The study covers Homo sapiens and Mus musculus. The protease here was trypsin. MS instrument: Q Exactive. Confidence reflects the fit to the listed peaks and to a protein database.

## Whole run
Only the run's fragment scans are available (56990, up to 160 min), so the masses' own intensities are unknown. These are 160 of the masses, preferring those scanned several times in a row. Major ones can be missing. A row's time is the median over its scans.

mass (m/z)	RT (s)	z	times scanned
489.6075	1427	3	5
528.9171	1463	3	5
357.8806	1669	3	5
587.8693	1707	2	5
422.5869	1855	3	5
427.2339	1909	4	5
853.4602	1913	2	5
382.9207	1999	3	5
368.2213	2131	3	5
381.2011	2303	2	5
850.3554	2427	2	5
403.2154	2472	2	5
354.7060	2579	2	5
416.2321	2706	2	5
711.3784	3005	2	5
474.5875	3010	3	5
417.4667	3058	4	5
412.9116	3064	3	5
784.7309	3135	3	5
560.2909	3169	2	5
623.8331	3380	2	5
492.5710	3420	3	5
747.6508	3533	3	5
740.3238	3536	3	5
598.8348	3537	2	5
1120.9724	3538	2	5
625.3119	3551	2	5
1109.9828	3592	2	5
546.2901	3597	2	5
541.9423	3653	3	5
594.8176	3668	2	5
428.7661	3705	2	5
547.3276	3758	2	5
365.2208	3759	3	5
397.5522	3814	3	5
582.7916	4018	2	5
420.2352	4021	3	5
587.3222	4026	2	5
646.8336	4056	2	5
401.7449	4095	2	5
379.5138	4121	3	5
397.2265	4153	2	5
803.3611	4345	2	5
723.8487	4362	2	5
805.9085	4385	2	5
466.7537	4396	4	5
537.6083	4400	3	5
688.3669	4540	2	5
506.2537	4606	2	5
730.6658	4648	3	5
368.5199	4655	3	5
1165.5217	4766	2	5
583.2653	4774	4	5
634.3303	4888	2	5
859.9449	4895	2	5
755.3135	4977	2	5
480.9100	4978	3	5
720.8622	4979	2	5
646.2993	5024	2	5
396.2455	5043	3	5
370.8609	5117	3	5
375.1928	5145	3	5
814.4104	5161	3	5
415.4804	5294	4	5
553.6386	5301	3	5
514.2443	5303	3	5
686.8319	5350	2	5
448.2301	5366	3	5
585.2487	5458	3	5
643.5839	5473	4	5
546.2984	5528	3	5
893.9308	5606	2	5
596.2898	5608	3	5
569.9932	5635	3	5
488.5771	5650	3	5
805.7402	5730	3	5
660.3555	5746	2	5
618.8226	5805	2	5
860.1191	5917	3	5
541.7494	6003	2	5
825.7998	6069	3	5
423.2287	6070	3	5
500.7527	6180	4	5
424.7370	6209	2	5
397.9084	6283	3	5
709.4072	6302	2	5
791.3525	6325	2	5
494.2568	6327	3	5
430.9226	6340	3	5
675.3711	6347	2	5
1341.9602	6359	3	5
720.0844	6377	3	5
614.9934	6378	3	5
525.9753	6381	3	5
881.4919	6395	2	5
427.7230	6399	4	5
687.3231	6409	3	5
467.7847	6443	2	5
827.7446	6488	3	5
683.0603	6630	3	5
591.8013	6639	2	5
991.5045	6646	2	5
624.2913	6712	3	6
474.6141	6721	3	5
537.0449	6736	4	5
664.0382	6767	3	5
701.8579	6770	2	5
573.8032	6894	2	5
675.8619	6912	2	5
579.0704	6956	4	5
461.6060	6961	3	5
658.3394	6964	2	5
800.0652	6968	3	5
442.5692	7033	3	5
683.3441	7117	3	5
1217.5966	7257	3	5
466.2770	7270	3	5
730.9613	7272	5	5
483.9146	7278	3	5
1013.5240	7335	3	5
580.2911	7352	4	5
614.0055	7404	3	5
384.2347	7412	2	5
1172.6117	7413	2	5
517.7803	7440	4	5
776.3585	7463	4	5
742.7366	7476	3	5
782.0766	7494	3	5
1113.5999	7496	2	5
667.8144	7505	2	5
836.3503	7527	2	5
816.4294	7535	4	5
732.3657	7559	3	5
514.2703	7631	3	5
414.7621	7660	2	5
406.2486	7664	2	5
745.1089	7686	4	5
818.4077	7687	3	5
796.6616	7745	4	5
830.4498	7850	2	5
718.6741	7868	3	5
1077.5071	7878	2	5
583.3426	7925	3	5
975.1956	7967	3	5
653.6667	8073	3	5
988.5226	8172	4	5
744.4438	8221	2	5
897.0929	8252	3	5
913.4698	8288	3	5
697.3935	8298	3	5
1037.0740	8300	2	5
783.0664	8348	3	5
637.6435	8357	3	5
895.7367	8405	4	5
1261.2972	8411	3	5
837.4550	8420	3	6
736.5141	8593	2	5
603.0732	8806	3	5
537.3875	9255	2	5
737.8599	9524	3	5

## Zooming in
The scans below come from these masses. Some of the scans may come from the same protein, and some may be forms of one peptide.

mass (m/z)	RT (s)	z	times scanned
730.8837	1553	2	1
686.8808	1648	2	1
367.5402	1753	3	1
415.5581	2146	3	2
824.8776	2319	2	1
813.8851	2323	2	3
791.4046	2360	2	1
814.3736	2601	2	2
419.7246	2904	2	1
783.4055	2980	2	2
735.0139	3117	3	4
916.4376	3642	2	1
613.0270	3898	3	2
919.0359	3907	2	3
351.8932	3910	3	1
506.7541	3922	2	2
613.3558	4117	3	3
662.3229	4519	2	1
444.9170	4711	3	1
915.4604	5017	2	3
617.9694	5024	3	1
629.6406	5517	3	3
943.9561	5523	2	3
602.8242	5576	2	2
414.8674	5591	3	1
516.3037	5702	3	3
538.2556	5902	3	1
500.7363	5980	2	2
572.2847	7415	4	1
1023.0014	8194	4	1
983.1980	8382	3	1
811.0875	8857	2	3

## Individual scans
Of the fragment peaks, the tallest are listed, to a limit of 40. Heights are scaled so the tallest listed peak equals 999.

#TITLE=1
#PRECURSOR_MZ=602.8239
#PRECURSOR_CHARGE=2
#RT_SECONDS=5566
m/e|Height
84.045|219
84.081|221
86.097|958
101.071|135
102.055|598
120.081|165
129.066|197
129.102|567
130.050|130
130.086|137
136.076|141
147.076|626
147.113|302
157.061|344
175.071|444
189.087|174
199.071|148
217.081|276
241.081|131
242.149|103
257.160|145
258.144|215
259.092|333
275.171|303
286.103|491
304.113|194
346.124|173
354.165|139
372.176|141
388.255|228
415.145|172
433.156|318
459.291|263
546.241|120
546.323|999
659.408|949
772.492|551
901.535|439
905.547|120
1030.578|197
Peak annotations:
- y5, 546.323
- immonium L/I, 86.097
- y6, 659.408
- a2, 147.076
- immonium E, 102.055
- y1-H2O, 129.102
- y7, 772.492
- b3-H2O, 286.103
- b2, 175.071
- y8, 901.535
- b2-H2O, 157.061
- internal EE, 259.092
- b4, 433.156
- y2, 275.171
- y1, 147.113
- internal SE, 217.081
- y4, 459.291
- y3, 388.255
- immonium K-NH3, 84.081
- immonium E-H2O, 84.045
- y2-NH3, 258.144
- y9, 1030.578
- b3, 304.113
- internal SE-CO, 189.087
- internal SEE, 346.124
- b4-H2O, 415.145
- internal SE-H2O, 199.071
- y2-H2O, 257.160
- internal EEL, 372.176
- internal EEL-H2O, 354.165
- y1-NH3, 130.086
- immonium Q, 101.071
- internal EE-H2O, 241.081
- b5, 546.241
- internal LQ, 242.149
Matches:
- SSEELLSALQK (confident)
Source protein: Unconventional myosin-VI (MYO6, Q9UM54)

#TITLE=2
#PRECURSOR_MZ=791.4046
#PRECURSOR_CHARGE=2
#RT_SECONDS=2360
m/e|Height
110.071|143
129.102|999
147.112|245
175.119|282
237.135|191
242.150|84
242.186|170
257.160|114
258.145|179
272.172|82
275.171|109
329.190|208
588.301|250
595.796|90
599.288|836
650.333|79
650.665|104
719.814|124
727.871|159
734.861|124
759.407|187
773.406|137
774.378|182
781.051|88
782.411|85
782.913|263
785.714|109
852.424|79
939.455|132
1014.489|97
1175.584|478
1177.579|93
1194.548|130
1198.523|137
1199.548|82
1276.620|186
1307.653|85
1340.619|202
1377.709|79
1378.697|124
Peak annotations:
- y1-H2O, 129.102
- y1, 147.112
- y11, 1340.619
- parent-CH4SO 2+, 759.407
- y11-CH4SO, 1276.620
- y2-NH3, 258.145
- b2, 242.186
- b10, 1194.548
- y12 2+, 734.861
- y2-H2O, 257.160
- y2, 275.171
Matches:
- IKSTM[+15.9949]MTQEQIQK (tentative)
- IKSTMM[+15.9949]TQEQIQK (doubtful)
Positional isomers that this scan does not fully resolve.
Source protein: Unconventional myosin-VI (MYO6, Q9UM54)

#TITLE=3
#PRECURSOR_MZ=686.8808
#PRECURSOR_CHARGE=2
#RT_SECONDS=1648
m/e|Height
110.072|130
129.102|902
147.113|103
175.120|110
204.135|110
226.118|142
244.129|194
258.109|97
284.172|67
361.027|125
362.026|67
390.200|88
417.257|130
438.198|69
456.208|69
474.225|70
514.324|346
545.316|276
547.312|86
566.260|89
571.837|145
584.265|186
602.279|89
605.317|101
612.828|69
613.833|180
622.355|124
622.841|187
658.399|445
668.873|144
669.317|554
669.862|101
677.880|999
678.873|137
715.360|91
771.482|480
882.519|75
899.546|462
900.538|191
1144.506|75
Peak annotations:
- parent-H2O 2+, 677.880
- y1-H2O, 129.102
- y6, 771.482
- y7, 899.546
- y5, 658.399
- y8 2+, 514.324
- y4, 545.316
- internal DK, 244.129
- b5-H2O, 584.265
- b10 2+, 613.833
- y9 2+, 571.837
- y3, 417.257
- y10 2+, 622.355
- y1, 147.113
- b10-NH3 2+, 605.317
- b6, 715.360
- b5, 602.279
- y7-NH3, 882.519
- b4, 474.225
- b4-H2O, 456.208
Matches:
- ETDKQILQNRK (confident)
Source protein: Unconventional myosin-VI (MYO6, Q9UM54)

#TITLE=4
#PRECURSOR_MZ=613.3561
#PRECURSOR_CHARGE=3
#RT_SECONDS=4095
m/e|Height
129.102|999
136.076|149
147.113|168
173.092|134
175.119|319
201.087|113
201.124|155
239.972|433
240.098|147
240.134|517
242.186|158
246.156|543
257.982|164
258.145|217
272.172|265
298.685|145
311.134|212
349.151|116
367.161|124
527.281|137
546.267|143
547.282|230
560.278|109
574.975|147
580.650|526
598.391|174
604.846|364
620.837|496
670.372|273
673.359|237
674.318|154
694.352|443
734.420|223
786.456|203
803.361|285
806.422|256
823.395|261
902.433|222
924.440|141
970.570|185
Peak annotations:
- y2, 246.156
- b3-H2O, 240.134
- y11 2+, 620.837
- y1, 175.119
- y7, 803.361
- y12 2+, 670.372
- y13 2+, 734.420
- y8, 902.433
- b3, 258.145
- b6, 598.391
- y6, 674.318
- y5, 546.267
Matches:
- GTVIKVPLKVEQANN[+0.9840]AR (fairly confident)
Source protein: Unconventional myosin-VI (MYO6, Q9UM54)

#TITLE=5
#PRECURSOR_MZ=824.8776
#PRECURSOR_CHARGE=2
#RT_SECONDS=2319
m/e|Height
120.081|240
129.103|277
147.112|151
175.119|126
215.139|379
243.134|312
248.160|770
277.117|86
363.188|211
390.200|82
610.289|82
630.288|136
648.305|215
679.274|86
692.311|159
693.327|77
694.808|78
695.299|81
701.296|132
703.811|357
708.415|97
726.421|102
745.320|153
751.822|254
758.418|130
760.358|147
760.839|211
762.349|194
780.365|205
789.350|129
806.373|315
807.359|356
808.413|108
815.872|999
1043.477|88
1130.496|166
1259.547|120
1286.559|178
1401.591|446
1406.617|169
Peak annotations: none made
Matches: no reliable match

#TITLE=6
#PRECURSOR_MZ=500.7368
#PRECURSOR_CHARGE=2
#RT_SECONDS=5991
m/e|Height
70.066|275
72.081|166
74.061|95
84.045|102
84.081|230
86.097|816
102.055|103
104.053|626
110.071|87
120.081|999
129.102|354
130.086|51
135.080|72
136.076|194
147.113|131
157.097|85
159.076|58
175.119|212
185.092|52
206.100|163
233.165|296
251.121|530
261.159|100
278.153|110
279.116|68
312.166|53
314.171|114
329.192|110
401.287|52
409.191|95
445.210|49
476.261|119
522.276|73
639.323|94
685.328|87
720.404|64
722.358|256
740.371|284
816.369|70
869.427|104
Peak annotations:
- immonium F, 120.081
- immonium L/I, 86.097
- immonium M, 104.053
- a2, 251.121
- y1-H2O, 129.102
- y6, 722.358
- immonium K-NH3, 84.081
- y1, 147.113
- internal AEI, 314.171
- y2, 278.153
- y7, 869.427
- immonium E, 102.055
- immonium E-H2O, 84.045
- y3, 409.191
- y4, 522.276
- b2, 279.116
- y1-NH3, 130.086
- internal AEIM, 445.210
Matches:
- MFAEIMMK (confident)
Source protein: U4/U6 small nuclear ribonucleoprotein Prp31 (PRPF31, Q8WWY3)

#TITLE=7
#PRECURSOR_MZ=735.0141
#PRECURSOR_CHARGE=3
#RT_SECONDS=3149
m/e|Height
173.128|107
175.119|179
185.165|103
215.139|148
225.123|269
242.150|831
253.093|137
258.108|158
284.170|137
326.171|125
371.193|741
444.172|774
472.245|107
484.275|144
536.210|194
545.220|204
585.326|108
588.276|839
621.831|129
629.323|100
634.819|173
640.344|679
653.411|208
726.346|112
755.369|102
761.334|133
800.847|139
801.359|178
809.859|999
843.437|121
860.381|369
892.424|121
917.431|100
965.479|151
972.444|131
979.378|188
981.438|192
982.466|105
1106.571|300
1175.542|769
Peak annotations: none made
Matches: unidentified

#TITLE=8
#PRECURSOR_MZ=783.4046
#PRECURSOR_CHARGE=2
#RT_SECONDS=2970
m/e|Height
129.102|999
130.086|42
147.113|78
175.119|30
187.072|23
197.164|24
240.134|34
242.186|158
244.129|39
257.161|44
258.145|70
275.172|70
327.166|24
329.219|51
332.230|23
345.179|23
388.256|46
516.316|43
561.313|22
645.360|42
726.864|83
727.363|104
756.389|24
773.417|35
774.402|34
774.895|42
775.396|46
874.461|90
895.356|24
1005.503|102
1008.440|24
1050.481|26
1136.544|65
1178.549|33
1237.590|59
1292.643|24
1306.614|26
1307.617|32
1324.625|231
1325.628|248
Peak annotations:
- y1-H2O, 129.102
- y11 isotope, 1325.628
- y11, 1324.625
- b2, 242.186
- y12 2+ isotope, 727.363
- y8, 1005.503
- y7, 874.461
- y12 2+, 726.864
- y1, 147.113
- y2, 275.172
- y2-NH3, 258.145
- y9, 1136.544
- y10, 1237.590
- b3, 329.219
- parent-NH3 2+ isotope, 775.396
- y3, 388.256
- y2-H2O, 257.161
- y4, 516.316
- y1-NH3, 130.086
- y5, 645.360
- parent-NH3 2+, 774.895
- y6, 773.417
- parent-H2O 2+, 774.402
- b10, 1178.549
- y11-H2O isotope, 1307.617
- y11-H2O, 1306.614
- y6-NH3, 756.389
- b5, 561.313
Matches:
- IKSTMMTQEQIQK (confident)
Source protein: Unconventional myosin-VI (MYO6, Q9UM54)

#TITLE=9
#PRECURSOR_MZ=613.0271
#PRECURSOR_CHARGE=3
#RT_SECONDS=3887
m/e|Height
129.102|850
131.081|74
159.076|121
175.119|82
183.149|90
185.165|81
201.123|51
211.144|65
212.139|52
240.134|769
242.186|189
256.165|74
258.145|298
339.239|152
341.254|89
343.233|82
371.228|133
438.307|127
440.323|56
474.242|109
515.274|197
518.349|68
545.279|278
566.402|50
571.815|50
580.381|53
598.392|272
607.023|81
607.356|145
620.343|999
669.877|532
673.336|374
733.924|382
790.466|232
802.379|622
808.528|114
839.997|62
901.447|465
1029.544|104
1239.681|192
Compared with scan 4, this peptide measures about 0.99 Da lighter. The peaks in common include that scan's b3, b6 and y1. Moved by the same mass, divided by the ion's charge: scan 4's y5 to 545.279, y6 to 673.336, y7 to 802.379, y8 to 901.447, y11 2+ to 620.343.
Peak annotations:
- y11 2+, 620.343
- b3-H2O, 240.134
- y7, 802.379
- y12 2+, 669.877
- y8, 901.447
- y13 2+, 733.924
- y6, 673.336
- b3, 258.145
- y5, 545.279
- b6, 598.392
- y14 2+, 790.466
- y9 2+, 515.274
- y11, 1239.681
- internal IK, 242.186
- internal PLK, 339.239
- parent-NH3 3+, 607.356
- b4, 371.228
- internal IKVP, 438.307
- b2, 159.076
- b8, 808.528
- y4, 474.242
- y9, 1029.544
- internal PL-CO, 183.149
- internal VIK, 341.254
- a4, 343.233
- y1, 175.119
- parent-H2O 3+, 607.023
- a2, 131.081
- b10 2+, 518.349
- internal PL, 211.144
- y15 2+, 839.997
- internal VIKV, 440.323
- b6-H2O, 580.381
- internal TV, 201.123
- y10 2+, 571.815
Matches:
- GTVIKVPLKVEQANNAR (confident)
Source protein: Unconventional myosin-VI (MYO6, Q9UM54)

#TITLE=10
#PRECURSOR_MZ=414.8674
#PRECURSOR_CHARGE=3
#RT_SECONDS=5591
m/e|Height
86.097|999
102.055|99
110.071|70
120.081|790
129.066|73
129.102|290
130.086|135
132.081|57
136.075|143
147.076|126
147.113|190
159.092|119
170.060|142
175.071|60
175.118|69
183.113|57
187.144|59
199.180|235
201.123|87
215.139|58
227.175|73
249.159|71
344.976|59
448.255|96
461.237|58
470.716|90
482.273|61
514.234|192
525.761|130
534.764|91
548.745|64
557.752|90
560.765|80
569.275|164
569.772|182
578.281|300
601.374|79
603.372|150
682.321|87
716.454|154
Peak annotations:
- immonium L/I, 86.097
- y10 2+, 578.281
- y1-H2O, 129.102
- y1, 147.113
- y10-NH3 2+, 569.772
- y10-H2O 2+, 569.275
- y1-NH3, 130.086
- y9-H2O 2+, 525.761
- a2, 147.076
- immonium E, 102.055
- y9 2+, 534.764
- b2, 175.071
- y8-H2O 2+, 461.237
Matches:
- SSEELLSALQK + a calcium ion in place of two protons (+37.947 Da) (site open) (doubtful)
- SSFDGSSLLSDK (doubtful)
More than one peptide fits the precursor and some of the fragments.
Source protein: Unconventional myosin-VI (MYO6, Q9UM54), if the peptide is right

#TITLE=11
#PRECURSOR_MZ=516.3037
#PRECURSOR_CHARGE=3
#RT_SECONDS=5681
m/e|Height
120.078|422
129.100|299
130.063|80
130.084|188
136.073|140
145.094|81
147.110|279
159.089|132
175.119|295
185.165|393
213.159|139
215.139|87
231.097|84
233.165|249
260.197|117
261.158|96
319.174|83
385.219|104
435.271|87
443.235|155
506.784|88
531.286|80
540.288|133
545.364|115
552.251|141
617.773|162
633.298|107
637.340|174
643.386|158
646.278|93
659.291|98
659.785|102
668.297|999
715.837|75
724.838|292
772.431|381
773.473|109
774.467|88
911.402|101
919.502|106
Peak annotations:
- immonium F, 120.078
- y1, 147.110
- y1-NH3, 130.084
- b7-H2O 2+, 443.235
- y2, 260.197
- y5, 545.364
- y7, 773.473
- b3, 385.219
- y4-NH3 2+, 215.139
Matches:
- RLDKFNEVVSVLK (fairly confident)
Source protein: Unconventional myosin-VI (MYO6, Q9UM54)

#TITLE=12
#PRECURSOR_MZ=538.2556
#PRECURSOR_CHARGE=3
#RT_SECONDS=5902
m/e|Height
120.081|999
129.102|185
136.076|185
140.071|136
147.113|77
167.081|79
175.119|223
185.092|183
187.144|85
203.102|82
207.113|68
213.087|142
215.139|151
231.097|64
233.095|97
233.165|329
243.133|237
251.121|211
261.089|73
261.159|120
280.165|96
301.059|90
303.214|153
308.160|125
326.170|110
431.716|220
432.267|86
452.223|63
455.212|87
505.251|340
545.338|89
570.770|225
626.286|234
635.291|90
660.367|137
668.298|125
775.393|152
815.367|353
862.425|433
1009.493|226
Peak annotations:
- immonium F, 120.081
- y7, 862.425
- y8 2+, 505.251
- internal LE, 243.133
- y10-H2O 2+, 626.286
- y8, 1009.493
- y9 2+, 570.770
- y1, 175.119
- y7 2+, 431.716
- y2, 303.214
- y6, 775.393
- internal TL, 215.139
- b2-H2O, 213.087
- y5, 660.367
- b3-H2O, 326.170
- internal EM-CO, 233.095
- y10 2+, 635.291
- y4, 545.338
- b4-H2O, 455.212
- internal TL-CO, 187.144
- a2, 203.102
- internal EM, 261.089
- b2, 231.097
Matches:
- ETLEMFSDDIEKR (confident)
Source protein: E3 ubiquitin-protein ligase RNF10 (RNF10, Q8N5U6)

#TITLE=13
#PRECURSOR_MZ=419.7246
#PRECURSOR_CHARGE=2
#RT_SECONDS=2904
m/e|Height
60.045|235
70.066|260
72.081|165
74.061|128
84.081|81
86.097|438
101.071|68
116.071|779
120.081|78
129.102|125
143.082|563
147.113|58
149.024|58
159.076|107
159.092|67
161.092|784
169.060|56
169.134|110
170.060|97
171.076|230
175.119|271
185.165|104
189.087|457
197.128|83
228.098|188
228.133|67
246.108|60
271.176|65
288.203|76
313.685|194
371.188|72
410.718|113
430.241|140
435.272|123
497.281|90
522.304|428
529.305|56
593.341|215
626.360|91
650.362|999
Peak annotations:
- y6, 650.362
- a2, 161.092
- b2, 189.087
- immonium L/I, 86.097
- y4, 522.304
- y1, 175.119
- a1, 60.045
- b2-H2O, 171.076
- y5, 593.341
- b3-H2O, 228.098
- immonium T, 74.061
- y3, 435.272
- parent-H2O 2+, 410.718
- internal TG, 159.076
- immonium F, 120.081
- y2, 288.203
- y2-NH3, 271.176
- b3, 246.108
Matches:
- STGASFIR (confident)
Source protein: Unconventional myosin-VI (MYO6, Q9UM54)

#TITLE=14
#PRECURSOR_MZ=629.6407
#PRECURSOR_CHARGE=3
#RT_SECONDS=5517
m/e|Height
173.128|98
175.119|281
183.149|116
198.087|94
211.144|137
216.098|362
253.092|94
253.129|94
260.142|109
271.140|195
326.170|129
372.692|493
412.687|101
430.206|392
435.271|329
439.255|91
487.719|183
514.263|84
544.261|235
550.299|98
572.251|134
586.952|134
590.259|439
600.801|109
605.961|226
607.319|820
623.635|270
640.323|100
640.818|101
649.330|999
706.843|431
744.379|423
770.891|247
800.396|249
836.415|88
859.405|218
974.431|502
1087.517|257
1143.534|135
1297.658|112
Peak annotations:
- y11 2+, 649.330
- y5, 607.319
- y8, 974.431
- y6 2+, 372.692
- b6, 590.259
- y12 2+, 706.843
- y6, 744.379
- y7 2+, 430.206
- b3, 216.098
- y3, 435.271
- y1, 175.119
- parent-H2O 3+, 623.635
- y9, 1087.517
- b8, 800.396
- y13 2+, 770.891
- y9 2+, 544.261
- y16 3+, 605.961
- y7, 859.405
- y8 2+, 487.719
- internal PL, 211.144
- b11, 1143.534
- b6-H2O, 572.251
- y15 3+, 586.952
- internal DPL, 326.170
- internal PL-CO, 183.149
- y11, 1297.658
- y10 2+, 600.801
- internal MK, 260.142
- y11-NH3 2+, 640.818
- y11-H2O 2+, 640.323
- y4, 550.299
- b3-H2O, 198.087
- internal DH, 253.092
- internal DPLL, 439.255
- y14 2+, 836.415
Matches:
- AGSMKDPLLDDHGDFIR (confident)
Source protein: Unconventional myosin-VI (MYO6, Q9UM54)

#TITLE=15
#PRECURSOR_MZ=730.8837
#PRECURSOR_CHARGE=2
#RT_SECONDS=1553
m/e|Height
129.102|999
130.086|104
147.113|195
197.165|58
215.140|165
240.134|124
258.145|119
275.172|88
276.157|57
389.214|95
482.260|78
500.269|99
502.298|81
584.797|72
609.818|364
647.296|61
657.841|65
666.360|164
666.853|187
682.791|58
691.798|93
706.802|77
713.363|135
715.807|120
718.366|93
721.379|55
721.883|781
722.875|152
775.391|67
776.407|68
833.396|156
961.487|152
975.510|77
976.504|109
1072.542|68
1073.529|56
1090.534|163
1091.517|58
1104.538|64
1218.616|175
Peak annotations:
- y1-H2O, 129.102
- parent-H2O 2+, 721.883
- y10 2+, 609.818
- y1, 147.113
- y10, 1218.616
- a2, 215.140
- y11 2+, 666.360
- y9, 1090.534
- y7, 833.396
- y8, 961.487
- y2-NH3, 258.145
- y1-NH3, 130.086
- b4, 500.269
- y3, 389.214
- y6, 718.366
- y2, 275.172
- y4, 502.298
- b4-H2O, 482.260
- b10-H2O 2+, 584.797
- b9, 1072.542
Matches:
- EIKEKDSELNQK (confident)
Source protein: Structural maintenance of chromosomes protein 1A (SMC1A, Q14683)

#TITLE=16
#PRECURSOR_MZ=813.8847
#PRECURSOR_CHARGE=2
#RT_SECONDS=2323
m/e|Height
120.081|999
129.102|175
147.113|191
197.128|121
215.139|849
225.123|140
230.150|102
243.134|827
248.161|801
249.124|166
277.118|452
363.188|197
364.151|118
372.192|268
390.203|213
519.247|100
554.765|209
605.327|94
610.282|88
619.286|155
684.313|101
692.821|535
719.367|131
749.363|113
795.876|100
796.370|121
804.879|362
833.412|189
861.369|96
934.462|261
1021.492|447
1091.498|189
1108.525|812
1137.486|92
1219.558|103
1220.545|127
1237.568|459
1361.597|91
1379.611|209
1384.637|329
Peak annotations:
- immonium F, 120.081
- a2, 215.139
- b2, 243.134
- y10, 1108.525
- y2, 248.161
- y12 2+, 692.821
- y11, 1237.568
- internal FE, 277.118
- y9, 1021.492
- parent-H2O 2+, 804.879
- y12, 1384.637
- b3-H2O, 372.192
- y8, 934.462
- b3, 390.203
- y10 2+, 554.765
- b12, 1379.611
- y3, 363.188
- y1, 147.113
- y7, 833.412
- y10-NH3, 1091.498
- y1-H2O, 129.102
- internal FE-CO, 249.124
- y11 2+, 619.286
- b2-H2O, 225.123
- y6, 719.367
- y11-NH3, 1220.545
- internal FES, 364.151
- y13 2+, 749.363
- y11-H2O, 1219.558
- y2-H2O, 230.150
- y12-NH3 2+, 684.313
- b4, 519.247
- y5, 605.327
- b12-H2O, 1361.597
- y11-H2O 2+, 610.282
Matches:
- ELFESSTNNNKDTK (confident)
Source protein: Unconventional myosin-VI (MYO6, Q9UM54)

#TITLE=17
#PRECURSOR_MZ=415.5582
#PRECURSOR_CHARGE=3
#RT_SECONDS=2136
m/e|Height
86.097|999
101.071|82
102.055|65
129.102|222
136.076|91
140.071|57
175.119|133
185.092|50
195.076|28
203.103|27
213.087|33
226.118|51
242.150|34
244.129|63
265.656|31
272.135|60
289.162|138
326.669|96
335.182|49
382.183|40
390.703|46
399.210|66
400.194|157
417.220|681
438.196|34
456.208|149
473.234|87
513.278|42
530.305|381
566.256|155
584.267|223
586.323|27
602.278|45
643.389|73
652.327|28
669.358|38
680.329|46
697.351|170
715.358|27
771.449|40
Compared with scan 3, this peptide measures about 128.09 Da lighter. Recurring here: that scan's b5 and b6. Shifted by that mass: scan 3's y3 to 289.162 (y2 here), y4 to 417.220 (y3 here), y5 to 530.305 (y4 here), y6 to 643.389 (y5 here), y7 to 771.449 (y6 here).
Peak annotations:
- immonium L/I, 86.097
- y3, 417.220
- y4, 530.305
- b5-H2O, 584.267
- b6-H2O, 697.351
- y3-NH3, 400.194
- b4-H2O, 456.208
- y2, 289.162
- y1, 175.119
- internal TDKQ, 473.234
- immonium Q, 101.071
- y5, 643.389
- y3-H2O, 399.210
- a1, 102.055
- internal DK, 244.129
- y2-NH3, 272.135
- b5, 602.278
- y4-NH3, 513.278
- y6, 771.449
- internal QI, 242.150
- b2-H2O, 213.087
- y4 2+, 265.656
- b6, 715.358
- a2, 203.103
Matches:
- ETDKQILQNR (confident)
Source protein: Unconventional myosin-VI (MYO6, Q9UM54)

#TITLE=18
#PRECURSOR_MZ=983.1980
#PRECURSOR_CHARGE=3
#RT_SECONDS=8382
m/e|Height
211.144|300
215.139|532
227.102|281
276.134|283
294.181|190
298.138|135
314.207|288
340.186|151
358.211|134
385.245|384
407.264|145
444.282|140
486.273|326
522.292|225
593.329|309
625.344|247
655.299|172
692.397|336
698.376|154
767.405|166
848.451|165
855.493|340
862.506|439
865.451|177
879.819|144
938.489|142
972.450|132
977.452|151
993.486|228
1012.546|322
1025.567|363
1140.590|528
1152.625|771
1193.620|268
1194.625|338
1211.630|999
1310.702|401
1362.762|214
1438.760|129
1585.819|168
Peak annotations:
- y11, 1211.630
- b11, 1152.625
- b2, 215.139
- y10, 1140.590
- y8, 862.506
- y12, 1310.702
- b4, 385.245
- y9, 1025.567
- b8, 855.493
- y11-H2O isotope, 1194.625
- y6, 692.397
- internal PIFQ, 486.273
- y5, 593.329
- internal PI, 211.144
- b3, 314.207
- internal FQ, 276.134
- internal PE, 227.102
- y11-H2O, 1193.620
- b12 2+, 625.344
- y4, 522.292
- b13, 1362.762
- y2, 294.181
- y14, 1585.819
- y3, 407.264
- internal PEA, 298.138
- internal PIF, 358.211
- y13, 1438.760
Matches:
- TIVAINKDPEAPIFQVADYGIVADLFK (confident)
Source protein: Electron transfer flavoprotein subunit alpha, mitochondrial (ETFA, P13804)

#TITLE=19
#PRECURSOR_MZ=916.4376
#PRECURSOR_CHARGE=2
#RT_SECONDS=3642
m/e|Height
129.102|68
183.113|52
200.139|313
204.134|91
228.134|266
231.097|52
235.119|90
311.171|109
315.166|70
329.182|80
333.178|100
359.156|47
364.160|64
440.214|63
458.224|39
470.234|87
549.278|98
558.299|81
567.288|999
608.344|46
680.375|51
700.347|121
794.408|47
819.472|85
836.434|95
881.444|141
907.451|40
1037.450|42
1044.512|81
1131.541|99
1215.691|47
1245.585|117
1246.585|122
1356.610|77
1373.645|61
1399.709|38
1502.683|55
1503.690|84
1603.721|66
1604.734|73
Peak annotations:
- y5, 567.288
- a2, 200.139
- b2, 228.134
- y8, 881.444
- y11 isotope, 1246.585
- y11, 1245.585
- b3-H2O, 311.171
- y3, 333.178
- y10, 1131.541
- y5-H2O, 549.278
- y2, 204.134
- internal PH, 235.119
- y4, 470.234
- y13 isotope, 1503.690
- y9, 1044.512
- b3, 329.182
- y12-NH3, 1356.610
- y14 isotope, 1604.734
- y3-H2O, 315.166
- y1-H2O, 129.102
- y14, 1603.721
- internal PHE, 364.160
- b4-H2O, 440.214
- y12, 1373.645
- y13, 1502.683
- internal TE, 231.097
- y6, 680.375
- internal TEQ, 359.156
- y7, 794.408
- b9, 1037.450
- b4, 458.224
Matches:
- NLTEQNSYSNIPHEGK via the M+1 peak (fairly confident)
Source protein: Constitutive coactivator of PPAR-gamma-like protein 1 (FAM120A, Q9NZB2) (or a close relative)

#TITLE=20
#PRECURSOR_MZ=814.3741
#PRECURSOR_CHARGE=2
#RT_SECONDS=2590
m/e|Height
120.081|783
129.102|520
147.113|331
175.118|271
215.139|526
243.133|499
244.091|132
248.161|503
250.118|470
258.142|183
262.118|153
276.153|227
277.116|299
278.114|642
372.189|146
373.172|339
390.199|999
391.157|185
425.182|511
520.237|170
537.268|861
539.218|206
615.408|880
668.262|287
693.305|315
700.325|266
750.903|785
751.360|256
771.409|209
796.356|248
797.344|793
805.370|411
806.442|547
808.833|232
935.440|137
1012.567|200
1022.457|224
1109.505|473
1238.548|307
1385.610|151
Peak annotations:
- b3, 390.199
- immonium F, 120.081
- a2, 215.139
- y1-H2O, 129.102
- y2, 248.161
- b2, 243.133
- y10, 1109.505
- parent-H2O 2+, 805.370
- y1, 147.113
- b6, 693.305
- y11, 1238.548
- y12, 1385.610
- b3-H2O, 372.189
- y8, 935.440
Matches:
- ELFESSTNNN[+0.9840]KDTK (doubtful)
- ELFESSTNN[+0.9840]NKDTK (doubtful)
- ELFESSTN[+0.9840]NNKDTK (doubtful)
Positional isomers that this scan does not fully resolve.
Source protein: Unconventional myosin-VI (MYO6, Q9UM54)

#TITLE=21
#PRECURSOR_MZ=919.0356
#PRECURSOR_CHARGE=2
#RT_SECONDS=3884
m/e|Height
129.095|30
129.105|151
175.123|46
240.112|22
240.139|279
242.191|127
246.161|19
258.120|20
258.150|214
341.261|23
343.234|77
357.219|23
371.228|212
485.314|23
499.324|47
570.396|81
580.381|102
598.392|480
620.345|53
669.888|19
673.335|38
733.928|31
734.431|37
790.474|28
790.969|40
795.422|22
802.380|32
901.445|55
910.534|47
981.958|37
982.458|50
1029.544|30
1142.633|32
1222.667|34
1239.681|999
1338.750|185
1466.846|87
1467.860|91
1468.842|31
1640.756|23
Same neutral mass as scan 9, in a different charge state and at about the same time. The peaks in common include scan 9's y7, y8, y9, y11, y11 2+, y12 2+, y13 2+ and y14 2+.
Peak annotations:
- y11, 1239.681
- b6, 598.392
- b3-H2O, 240.139
- b3, 258.150
- b4, 371.228
- y12, 1338.750
- b6-H2O, 580.381
- y13 isotope, 1467.860
- y13, 1466.846
- a6, 570.396
- a4, 343.234
- y8, 901.445
- y11 2+, 620.345
- parent-NH3 2+, 910.534
- b5, 499.324
- y14 2+ isotope, 790.969
- y6, 673.335
- y13 2+ isotope, 734.431
- y11-NH3, 1222.667
- y10, 1142.633
- y7, 802.380
- y13 2+, 733.928
- y9, 1029.544
- y14 2+, 790.474
- y12 2+, 669.888
- y2, 246.161
Matches:
- GTVIKVPLKVEQANNAR (confident)
Source protein: Unconventional myosin-VI (MYO6, Q9UM54)

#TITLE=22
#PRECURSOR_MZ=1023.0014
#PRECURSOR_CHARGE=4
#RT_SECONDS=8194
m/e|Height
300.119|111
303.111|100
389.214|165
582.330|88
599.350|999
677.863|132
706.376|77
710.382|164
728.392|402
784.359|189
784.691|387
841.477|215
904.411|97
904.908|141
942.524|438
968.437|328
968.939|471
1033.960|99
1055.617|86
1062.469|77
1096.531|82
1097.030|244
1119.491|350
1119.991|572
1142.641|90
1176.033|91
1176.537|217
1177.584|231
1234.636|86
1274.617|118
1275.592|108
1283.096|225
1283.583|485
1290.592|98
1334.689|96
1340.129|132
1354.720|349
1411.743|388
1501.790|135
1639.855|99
Peak annotations:
- y5, 599.350
- b20 2+ isotope, 1119.991
- b17 2+ isotope, 968.939
- y8, 942.524
- y6, 728.392
- y13, 1411.743
- b21 3+ isotope, 784.691
- b20 2+, 1119.491
- y12, 1354.720
- b17 2+, 968.437
- b21 2+ isotope, 1176.537
- y7, 841.477
- b21 3+, 784.359
- y3, 389.214
- y6-H2O, 710.382
- b16 2+ isotope, 904.908
- y12 2+, 677.863
- internal PDS, 300.119
- internal MGN, 303.111
- y15, 1639.855
- b18 2+, 1033.960
- b11, 1290.592
- b16 2+, 904.411
- b21 2+, 1176.033
- y10, 1142.641
- y5-NH3, 582.330
- y9, 1055.617
- y23-H2O 2+, 1234.636
- y13 2+, 706.376
- b19 2+, 1062.469
Matches:
- [+42.0106]-MEDGKPVWAPHPTDGFQMGNIVDIGPDSLTIEPLNQK (fairly confident)
- MEDGK[+42.0106]PVWAPHPTDGFQMGNIVDIGPDSLTIEPLNQK (doubtful)
Positional isomers that this scan does not fully resolve.
Source protein: Unconventional myosin-VI (MYO6, Q9UM54)

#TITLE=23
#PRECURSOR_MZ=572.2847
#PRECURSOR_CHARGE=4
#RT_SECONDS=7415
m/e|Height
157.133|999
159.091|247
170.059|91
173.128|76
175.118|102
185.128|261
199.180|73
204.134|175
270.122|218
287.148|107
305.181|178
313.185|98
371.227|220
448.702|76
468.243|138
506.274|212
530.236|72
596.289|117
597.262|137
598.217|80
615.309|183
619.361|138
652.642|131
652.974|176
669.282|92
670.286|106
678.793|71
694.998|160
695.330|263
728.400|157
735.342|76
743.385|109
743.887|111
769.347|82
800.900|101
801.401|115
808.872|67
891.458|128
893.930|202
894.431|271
Peak annotations: none made
Matches: none found
Part of the spectrum fits: AIQWGEDGRPFHYLFYTGK, 4+, precursor 572.03. Ions: b2 185.128, y2 204.134, y3 305.181, b3 313.185, y4 468.243, y5 615.309, y6 728.400, y7 891.458

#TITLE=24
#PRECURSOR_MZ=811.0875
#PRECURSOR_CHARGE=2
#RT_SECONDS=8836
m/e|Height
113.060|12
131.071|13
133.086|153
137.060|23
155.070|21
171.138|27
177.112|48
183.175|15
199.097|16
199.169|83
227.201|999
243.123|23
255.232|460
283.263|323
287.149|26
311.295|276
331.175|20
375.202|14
Peak annotations: none made
Matches: none found

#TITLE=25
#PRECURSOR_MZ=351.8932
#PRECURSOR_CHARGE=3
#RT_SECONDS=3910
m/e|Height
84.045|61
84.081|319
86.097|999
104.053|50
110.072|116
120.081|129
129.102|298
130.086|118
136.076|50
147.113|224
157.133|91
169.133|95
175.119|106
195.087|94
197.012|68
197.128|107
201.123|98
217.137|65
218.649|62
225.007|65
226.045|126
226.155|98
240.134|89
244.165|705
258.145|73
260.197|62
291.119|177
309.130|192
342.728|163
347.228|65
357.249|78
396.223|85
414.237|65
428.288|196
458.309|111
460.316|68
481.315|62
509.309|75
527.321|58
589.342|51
Peak annotations:
- immonium L/I, 86.097
- y2, 244.165
- immonium K-NH3, 84.081
- y1-H2O, 129.102
- y1, 147.113
- y4, 428.288
- y1-NH3, 130.086
- y2-H2O, 226.155
- b2-H2O, 240.134
- b4-H2O, 396.223
- y3, 357.249
- b5-H2O, 509.309
- b2, 258.145
- b4, 414.237
- immonium E-H2O, 84.045
- b5, 527.321
Matches:
- EKGVLVALPK (confident)
Source protein: E3 ubiquitin-protein ligase RNF10 (RNF10, Q8N5U6)

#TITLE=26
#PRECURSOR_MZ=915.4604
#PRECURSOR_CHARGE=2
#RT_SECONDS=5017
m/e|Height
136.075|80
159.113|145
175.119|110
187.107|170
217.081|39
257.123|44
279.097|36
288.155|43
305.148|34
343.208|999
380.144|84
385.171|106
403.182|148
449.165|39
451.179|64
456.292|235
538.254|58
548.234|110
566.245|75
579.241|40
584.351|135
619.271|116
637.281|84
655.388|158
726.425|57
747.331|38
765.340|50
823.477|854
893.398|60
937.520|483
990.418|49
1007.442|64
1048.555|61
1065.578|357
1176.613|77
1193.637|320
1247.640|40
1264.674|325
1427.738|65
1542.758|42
Peak annotations:
- y3, 343.208
- y8, 823.477
- y9, 937.520
- y10, 1065.578
- y12, 1264.674
- y11, 1193.637
- y4, 456.292
- b2, 187.107
- y6, 655.388
- b4, 403.182
- a2, 159.113
- y5, 584.351
- b6-H2O, 619.271
- y1, 175.119
- b5-H2O, 548.234
- b4-H2O, 385.171
- internal TDY, 380.144
- b6, 637.281
- immonium Y, 136.075
- y11-NH3, 1176.613
- b5, 566.245
- y13, 1427.738
- internal TDYA, 451.179
- b9, 1007.442
- y10-NH3, 1048.555
- b8, 893.398
- a5, 538.254
- y7, 726.425
- b7, 765.340
- b9-NH3, 990.418
- internal QQ, 257.123
- b3, 288.155
- y14, 1542.758
- y12-NH3, 1247.640
- internal TD, 217.081
- b7-H2O, 747.331
- internal DY, 279.097
Matches:
- SVTDYAQQNPAAQIPAR (tentative)
- SVTDYAQQNPAAQLPAR (tentative)
Leucine and isoleucine cannot be told apart here.
Source protein: a variant or close relative of Unconventional myosin-VI (MYO6, Q9UM54)

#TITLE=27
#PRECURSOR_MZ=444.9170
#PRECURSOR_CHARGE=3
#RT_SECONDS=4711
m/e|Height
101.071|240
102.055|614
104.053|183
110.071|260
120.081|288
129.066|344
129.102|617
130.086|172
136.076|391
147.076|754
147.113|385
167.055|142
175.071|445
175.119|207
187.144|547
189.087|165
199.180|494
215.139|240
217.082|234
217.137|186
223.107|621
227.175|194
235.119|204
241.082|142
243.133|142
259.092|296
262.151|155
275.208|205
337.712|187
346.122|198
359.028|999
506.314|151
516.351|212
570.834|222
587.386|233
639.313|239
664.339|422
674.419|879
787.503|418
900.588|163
Against scan 1, this peptide measures about 128.10 Da heavier. Recurring here: that scan's b2 and y1. Shifted by that mass: scan 1's y3 to 516.351 (y4 here), y4 to 587.386 (y5 here), y5 to 674.419 (y6 here), y6 to 787.503 (y7 here), y7 to 900.588 (y8 here).
Peak annotations:
- y6, 674.419
- a2, 147.076
- y1-H2O, 129.102
- immonium E, 102.055
- b2, 175.071
- y7, 787.503
- y1, 147.113
- immonium Q, 101.071
- y5, 587.386
- y10-H2O 2+, 570.834
- y4, 516.351
- y2, 275.208
- internal SEE, 346.122
- y6 2+, 337.712
- y1-NH3, 130.086
- y8, 900.588
- y9-H2O 2+, 506.314
Matches:
- SSEELLSALQKK (confident)
Source protein: Unconventional myosin-VI (MYO6, Q9UM54)

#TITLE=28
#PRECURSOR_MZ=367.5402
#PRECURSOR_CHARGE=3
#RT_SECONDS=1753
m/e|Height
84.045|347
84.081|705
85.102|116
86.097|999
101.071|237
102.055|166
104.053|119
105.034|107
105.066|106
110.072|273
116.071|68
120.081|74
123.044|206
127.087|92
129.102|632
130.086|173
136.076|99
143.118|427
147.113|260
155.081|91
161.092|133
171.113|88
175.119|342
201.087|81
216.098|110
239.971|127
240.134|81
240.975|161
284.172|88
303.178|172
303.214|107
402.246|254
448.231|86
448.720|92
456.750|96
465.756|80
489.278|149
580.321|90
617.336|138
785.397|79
Peak annotations:
- immonium L/I, 86.097
- immonium K-NH3, 84.081
- a2, 143.118
- immonium E-H2O, 84.045
- y1, 175.119
- immonium Q, 101.071
- immonium E, 102.055
- y4, 489.278
- y5, 617.336
- y2, 303.214
- y8-H2O 2+, 456.750
- b2, 171.113
- y8 2+, 465.756
Matches:
- AVEALQGEKR (confident)
Source protein: Mitotic checkpoint serine/threonine-protein kinase BUB1 beta (BUB1B, O60566)

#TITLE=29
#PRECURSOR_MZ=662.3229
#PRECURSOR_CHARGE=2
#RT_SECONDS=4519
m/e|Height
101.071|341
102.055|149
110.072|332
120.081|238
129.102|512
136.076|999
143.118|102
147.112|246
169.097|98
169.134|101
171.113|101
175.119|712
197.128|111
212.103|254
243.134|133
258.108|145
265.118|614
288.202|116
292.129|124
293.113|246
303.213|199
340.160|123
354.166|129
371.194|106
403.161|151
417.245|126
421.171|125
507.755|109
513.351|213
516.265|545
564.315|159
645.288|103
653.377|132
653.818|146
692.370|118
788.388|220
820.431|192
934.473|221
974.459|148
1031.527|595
Peak annotations:
- immonium Y, 136.076
- y1, 175.119
- a2, 265.118
- y8, 1031.527
- y8 2+, 516.265
- immonium Q, 101.071
- internal PN, 212.103
- b2, 293.113
- immonium F, 120.081
- y7, 934.473
- y6, 820.431
- y4, 564.315
- immonium E, 102.055
- internal LE, 243.134
- y3, 417.245
- internal PNQ, 340.160
- y5, 692.370
- y8-NH3 2+, 507.755
Matches:
- YEPNQQFLER (confident)
Source protein: 1-phosphatidylinositol 4,5-bisphosphate phosphodiesterase beta-3 (PLCB3, Q01970)

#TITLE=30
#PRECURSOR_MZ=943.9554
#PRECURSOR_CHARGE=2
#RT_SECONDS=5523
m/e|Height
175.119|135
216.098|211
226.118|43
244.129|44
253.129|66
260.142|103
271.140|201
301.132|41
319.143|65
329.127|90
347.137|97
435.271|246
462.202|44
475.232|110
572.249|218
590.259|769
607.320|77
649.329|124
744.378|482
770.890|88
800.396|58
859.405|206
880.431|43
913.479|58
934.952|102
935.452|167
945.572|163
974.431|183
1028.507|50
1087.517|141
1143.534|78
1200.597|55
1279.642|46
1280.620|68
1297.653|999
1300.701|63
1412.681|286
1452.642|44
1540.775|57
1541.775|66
The same neutral mass as scan 14, at another charge and at about the same time. Recurring here: that scan's y5, y6, y7, y8, y9, y11, y11 2+ and y13 2+.
Peak annotations:
- y11, 1297.653
- b6, 590.259
- y6, 744.378
- y12, 1412.681
- y3, 435.271
- b6-H2O, 572.249
- b3, 216.098
- y7, 859.405
- y8, 974.431
- parent-H2O 2+ isotope, 935.452
- y9, 1087.517
- y1, 175.119
- y11 2+, 649.329
- b5, 475.232
- internal MK, 260.142
- parent-H2O 2+, 934.952
- b4, 347.137
- b4-H2O, 329.127
- y13 2+, 770.890
- b11, 1143.534
- y5, 607.320
- y11-NH3, 1280.620
- y13 isotope, 1541.775
- a4, 319.143
- b8, 800.396
- b9, 913.479
- y13, 1540.775
- y10, 1200.597
- b10, 1028.507
- y11-H2O, 1279.642
- internal KD, 244.129
- internal SMKD, 462.202
- b14, 1452.642
Matches:
- AGSMKDPLLDDHGDFIR (confident)
Source protein: Unconventional myosin-VI (MYO6, Q9UM54)

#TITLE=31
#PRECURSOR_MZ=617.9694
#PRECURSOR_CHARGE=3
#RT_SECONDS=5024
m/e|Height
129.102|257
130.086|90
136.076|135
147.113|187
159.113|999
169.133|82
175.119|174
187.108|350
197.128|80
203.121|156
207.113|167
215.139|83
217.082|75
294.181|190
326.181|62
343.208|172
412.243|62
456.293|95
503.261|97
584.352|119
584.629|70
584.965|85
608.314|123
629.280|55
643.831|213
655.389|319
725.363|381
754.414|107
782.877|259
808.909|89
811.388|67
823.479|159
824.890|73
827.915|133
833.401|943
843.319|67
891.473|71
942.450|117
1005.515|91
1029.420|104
Peak annotations: none made
Matches: unknown

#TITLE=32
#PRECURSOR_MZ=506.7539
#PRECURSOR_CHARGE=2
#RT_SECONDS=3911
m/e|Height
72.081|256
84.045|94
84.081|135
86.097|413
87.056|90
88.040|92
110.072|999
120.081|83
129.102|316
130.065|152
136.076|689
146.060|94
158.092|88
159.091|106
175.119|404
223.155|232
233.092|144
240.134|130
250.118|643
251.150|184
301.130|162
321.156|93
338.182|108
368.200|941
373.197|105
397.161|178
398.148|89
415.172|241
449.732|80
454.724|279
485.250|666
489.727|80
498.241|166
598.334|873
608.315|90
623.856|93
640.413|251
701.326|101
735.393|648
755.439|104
Peak annotations:
- immonium H, 110.072
- y5 2+, 368.200
- y4, 598.334
- immonium Y, 136.076
- y3, 485.250
- y5, 735.393
- a2, 250.118
- immonium L/I, 86.097
- y1, 175.119
- b3, 415.172
- internal HI-CO, 223.155
- internal HI, 251.150
- b3-H2O, 397.161
- parent-NH3 2+, 498.241
- internal YH, 301.130
- y2, 338.182
- y2-NH3, 321.156
- a1, 87.056
- b3-NH3, 398.148
- y1-NH3, 158.092
- immonium F, 120.081
- y6 2+, 449.732
Matches:
- NYHIFYR (confident)
Source protein: Unconventional myosin-VI (MYO6, Q9UM54)

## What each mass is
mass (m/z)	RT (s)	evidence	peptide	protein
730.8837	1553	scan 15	EIKEKDSELNQK	SMC1A
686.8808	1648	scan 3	ETDKQILQNRK	MYO6
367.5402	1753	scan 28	AVEALQGEKR	BUB1B
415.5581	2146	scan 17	ETDKQILQNR	MYO6
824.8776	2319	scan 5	unlabelled	-
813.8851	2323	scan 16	ELFESSTNNNKDTK	MYO6
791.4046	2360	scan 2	IKSTM[+15.9949]MTQEQIQK (site uncertain)	MYO6
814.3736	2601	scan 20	ELFESSTNNN[+0.9840]KDTK (site uncertain)	MYO6
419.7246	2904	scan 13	STGASFIR	MYO6
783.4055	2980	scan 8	IKSTMMTQEQIQK	MYO6
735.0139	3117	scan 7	unlabelled	-
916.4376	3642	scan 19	NLTEQNSYSNIPHEGK via the M+1 peak	FAM120A (or a close relative)
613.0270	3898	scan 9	GTVIKVPLKVEQANNAR	MYO6
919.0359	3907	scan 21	GTVIKVPLKVEQANNAR	MYO6
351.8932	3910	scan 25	EKGVLVALPK	RNF10
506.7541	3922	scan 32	NYHIFYR	MYO6
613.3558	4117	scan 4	GTVIKVPLKVEQANN[+0.9840]AR	MYO6
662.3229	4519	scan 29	YEPNQQFLER	PLCB3
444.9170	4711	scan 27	SSEELLSALQKK	MYO6
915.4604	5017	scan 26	SVTDYAQQNPAAQIPAR (I or L uncertain)	a variant or close relative of MYO6
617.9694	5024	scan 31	unlabelled	-
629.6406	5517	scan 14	AGSMKDPLLDDHGDFIR	MYO6
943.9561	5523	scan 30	AGSMKDPLLDDHGDFIR	MYO6
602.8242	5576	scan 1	SSEELLSALQK	MYO6
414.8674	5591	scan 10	SSEELLSALQK with a calcium ion in place of two protons (+37.947 Da) (unlocalised) (only a guess)	MYO6, if the peptide is right
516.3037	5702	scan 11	RLDKFNEVVSVLK	MYO6
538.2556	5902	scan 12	ETLEMFSDDIEKR	RNF10
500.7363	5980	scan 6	MFAEIMMK	PRPF31
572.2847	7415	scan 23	unlabelled	-
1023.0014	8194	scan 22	[+42.0106]-MEDGKPVWAPHPTDGFQMGNIVDIGPDSLTIEPLNQK (site uncertain)	MYO6
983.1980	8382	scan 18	TIVAINKDPEAPIFQVADYGIVADLFK	ETFA
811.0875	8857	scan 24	unlabelled	-

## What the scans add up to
- Scans 1, 2, 3, 4, 8, 9, 11, 13, 14, 16, 17, 20, 21, 22, 26, 27, 30 and 32: 13 peptides of Unconventional myosin-VI (MYO6, Q9UM54) or of its close relatives. Scan 10 may belong here too.
- Scans 12 and 25: 2 peptides of E3 ubiquitin-protein ligase RNF10 (RNF10, Q8N5U6). These scans cover residues 300-309 and 588-600 of its 811 residues.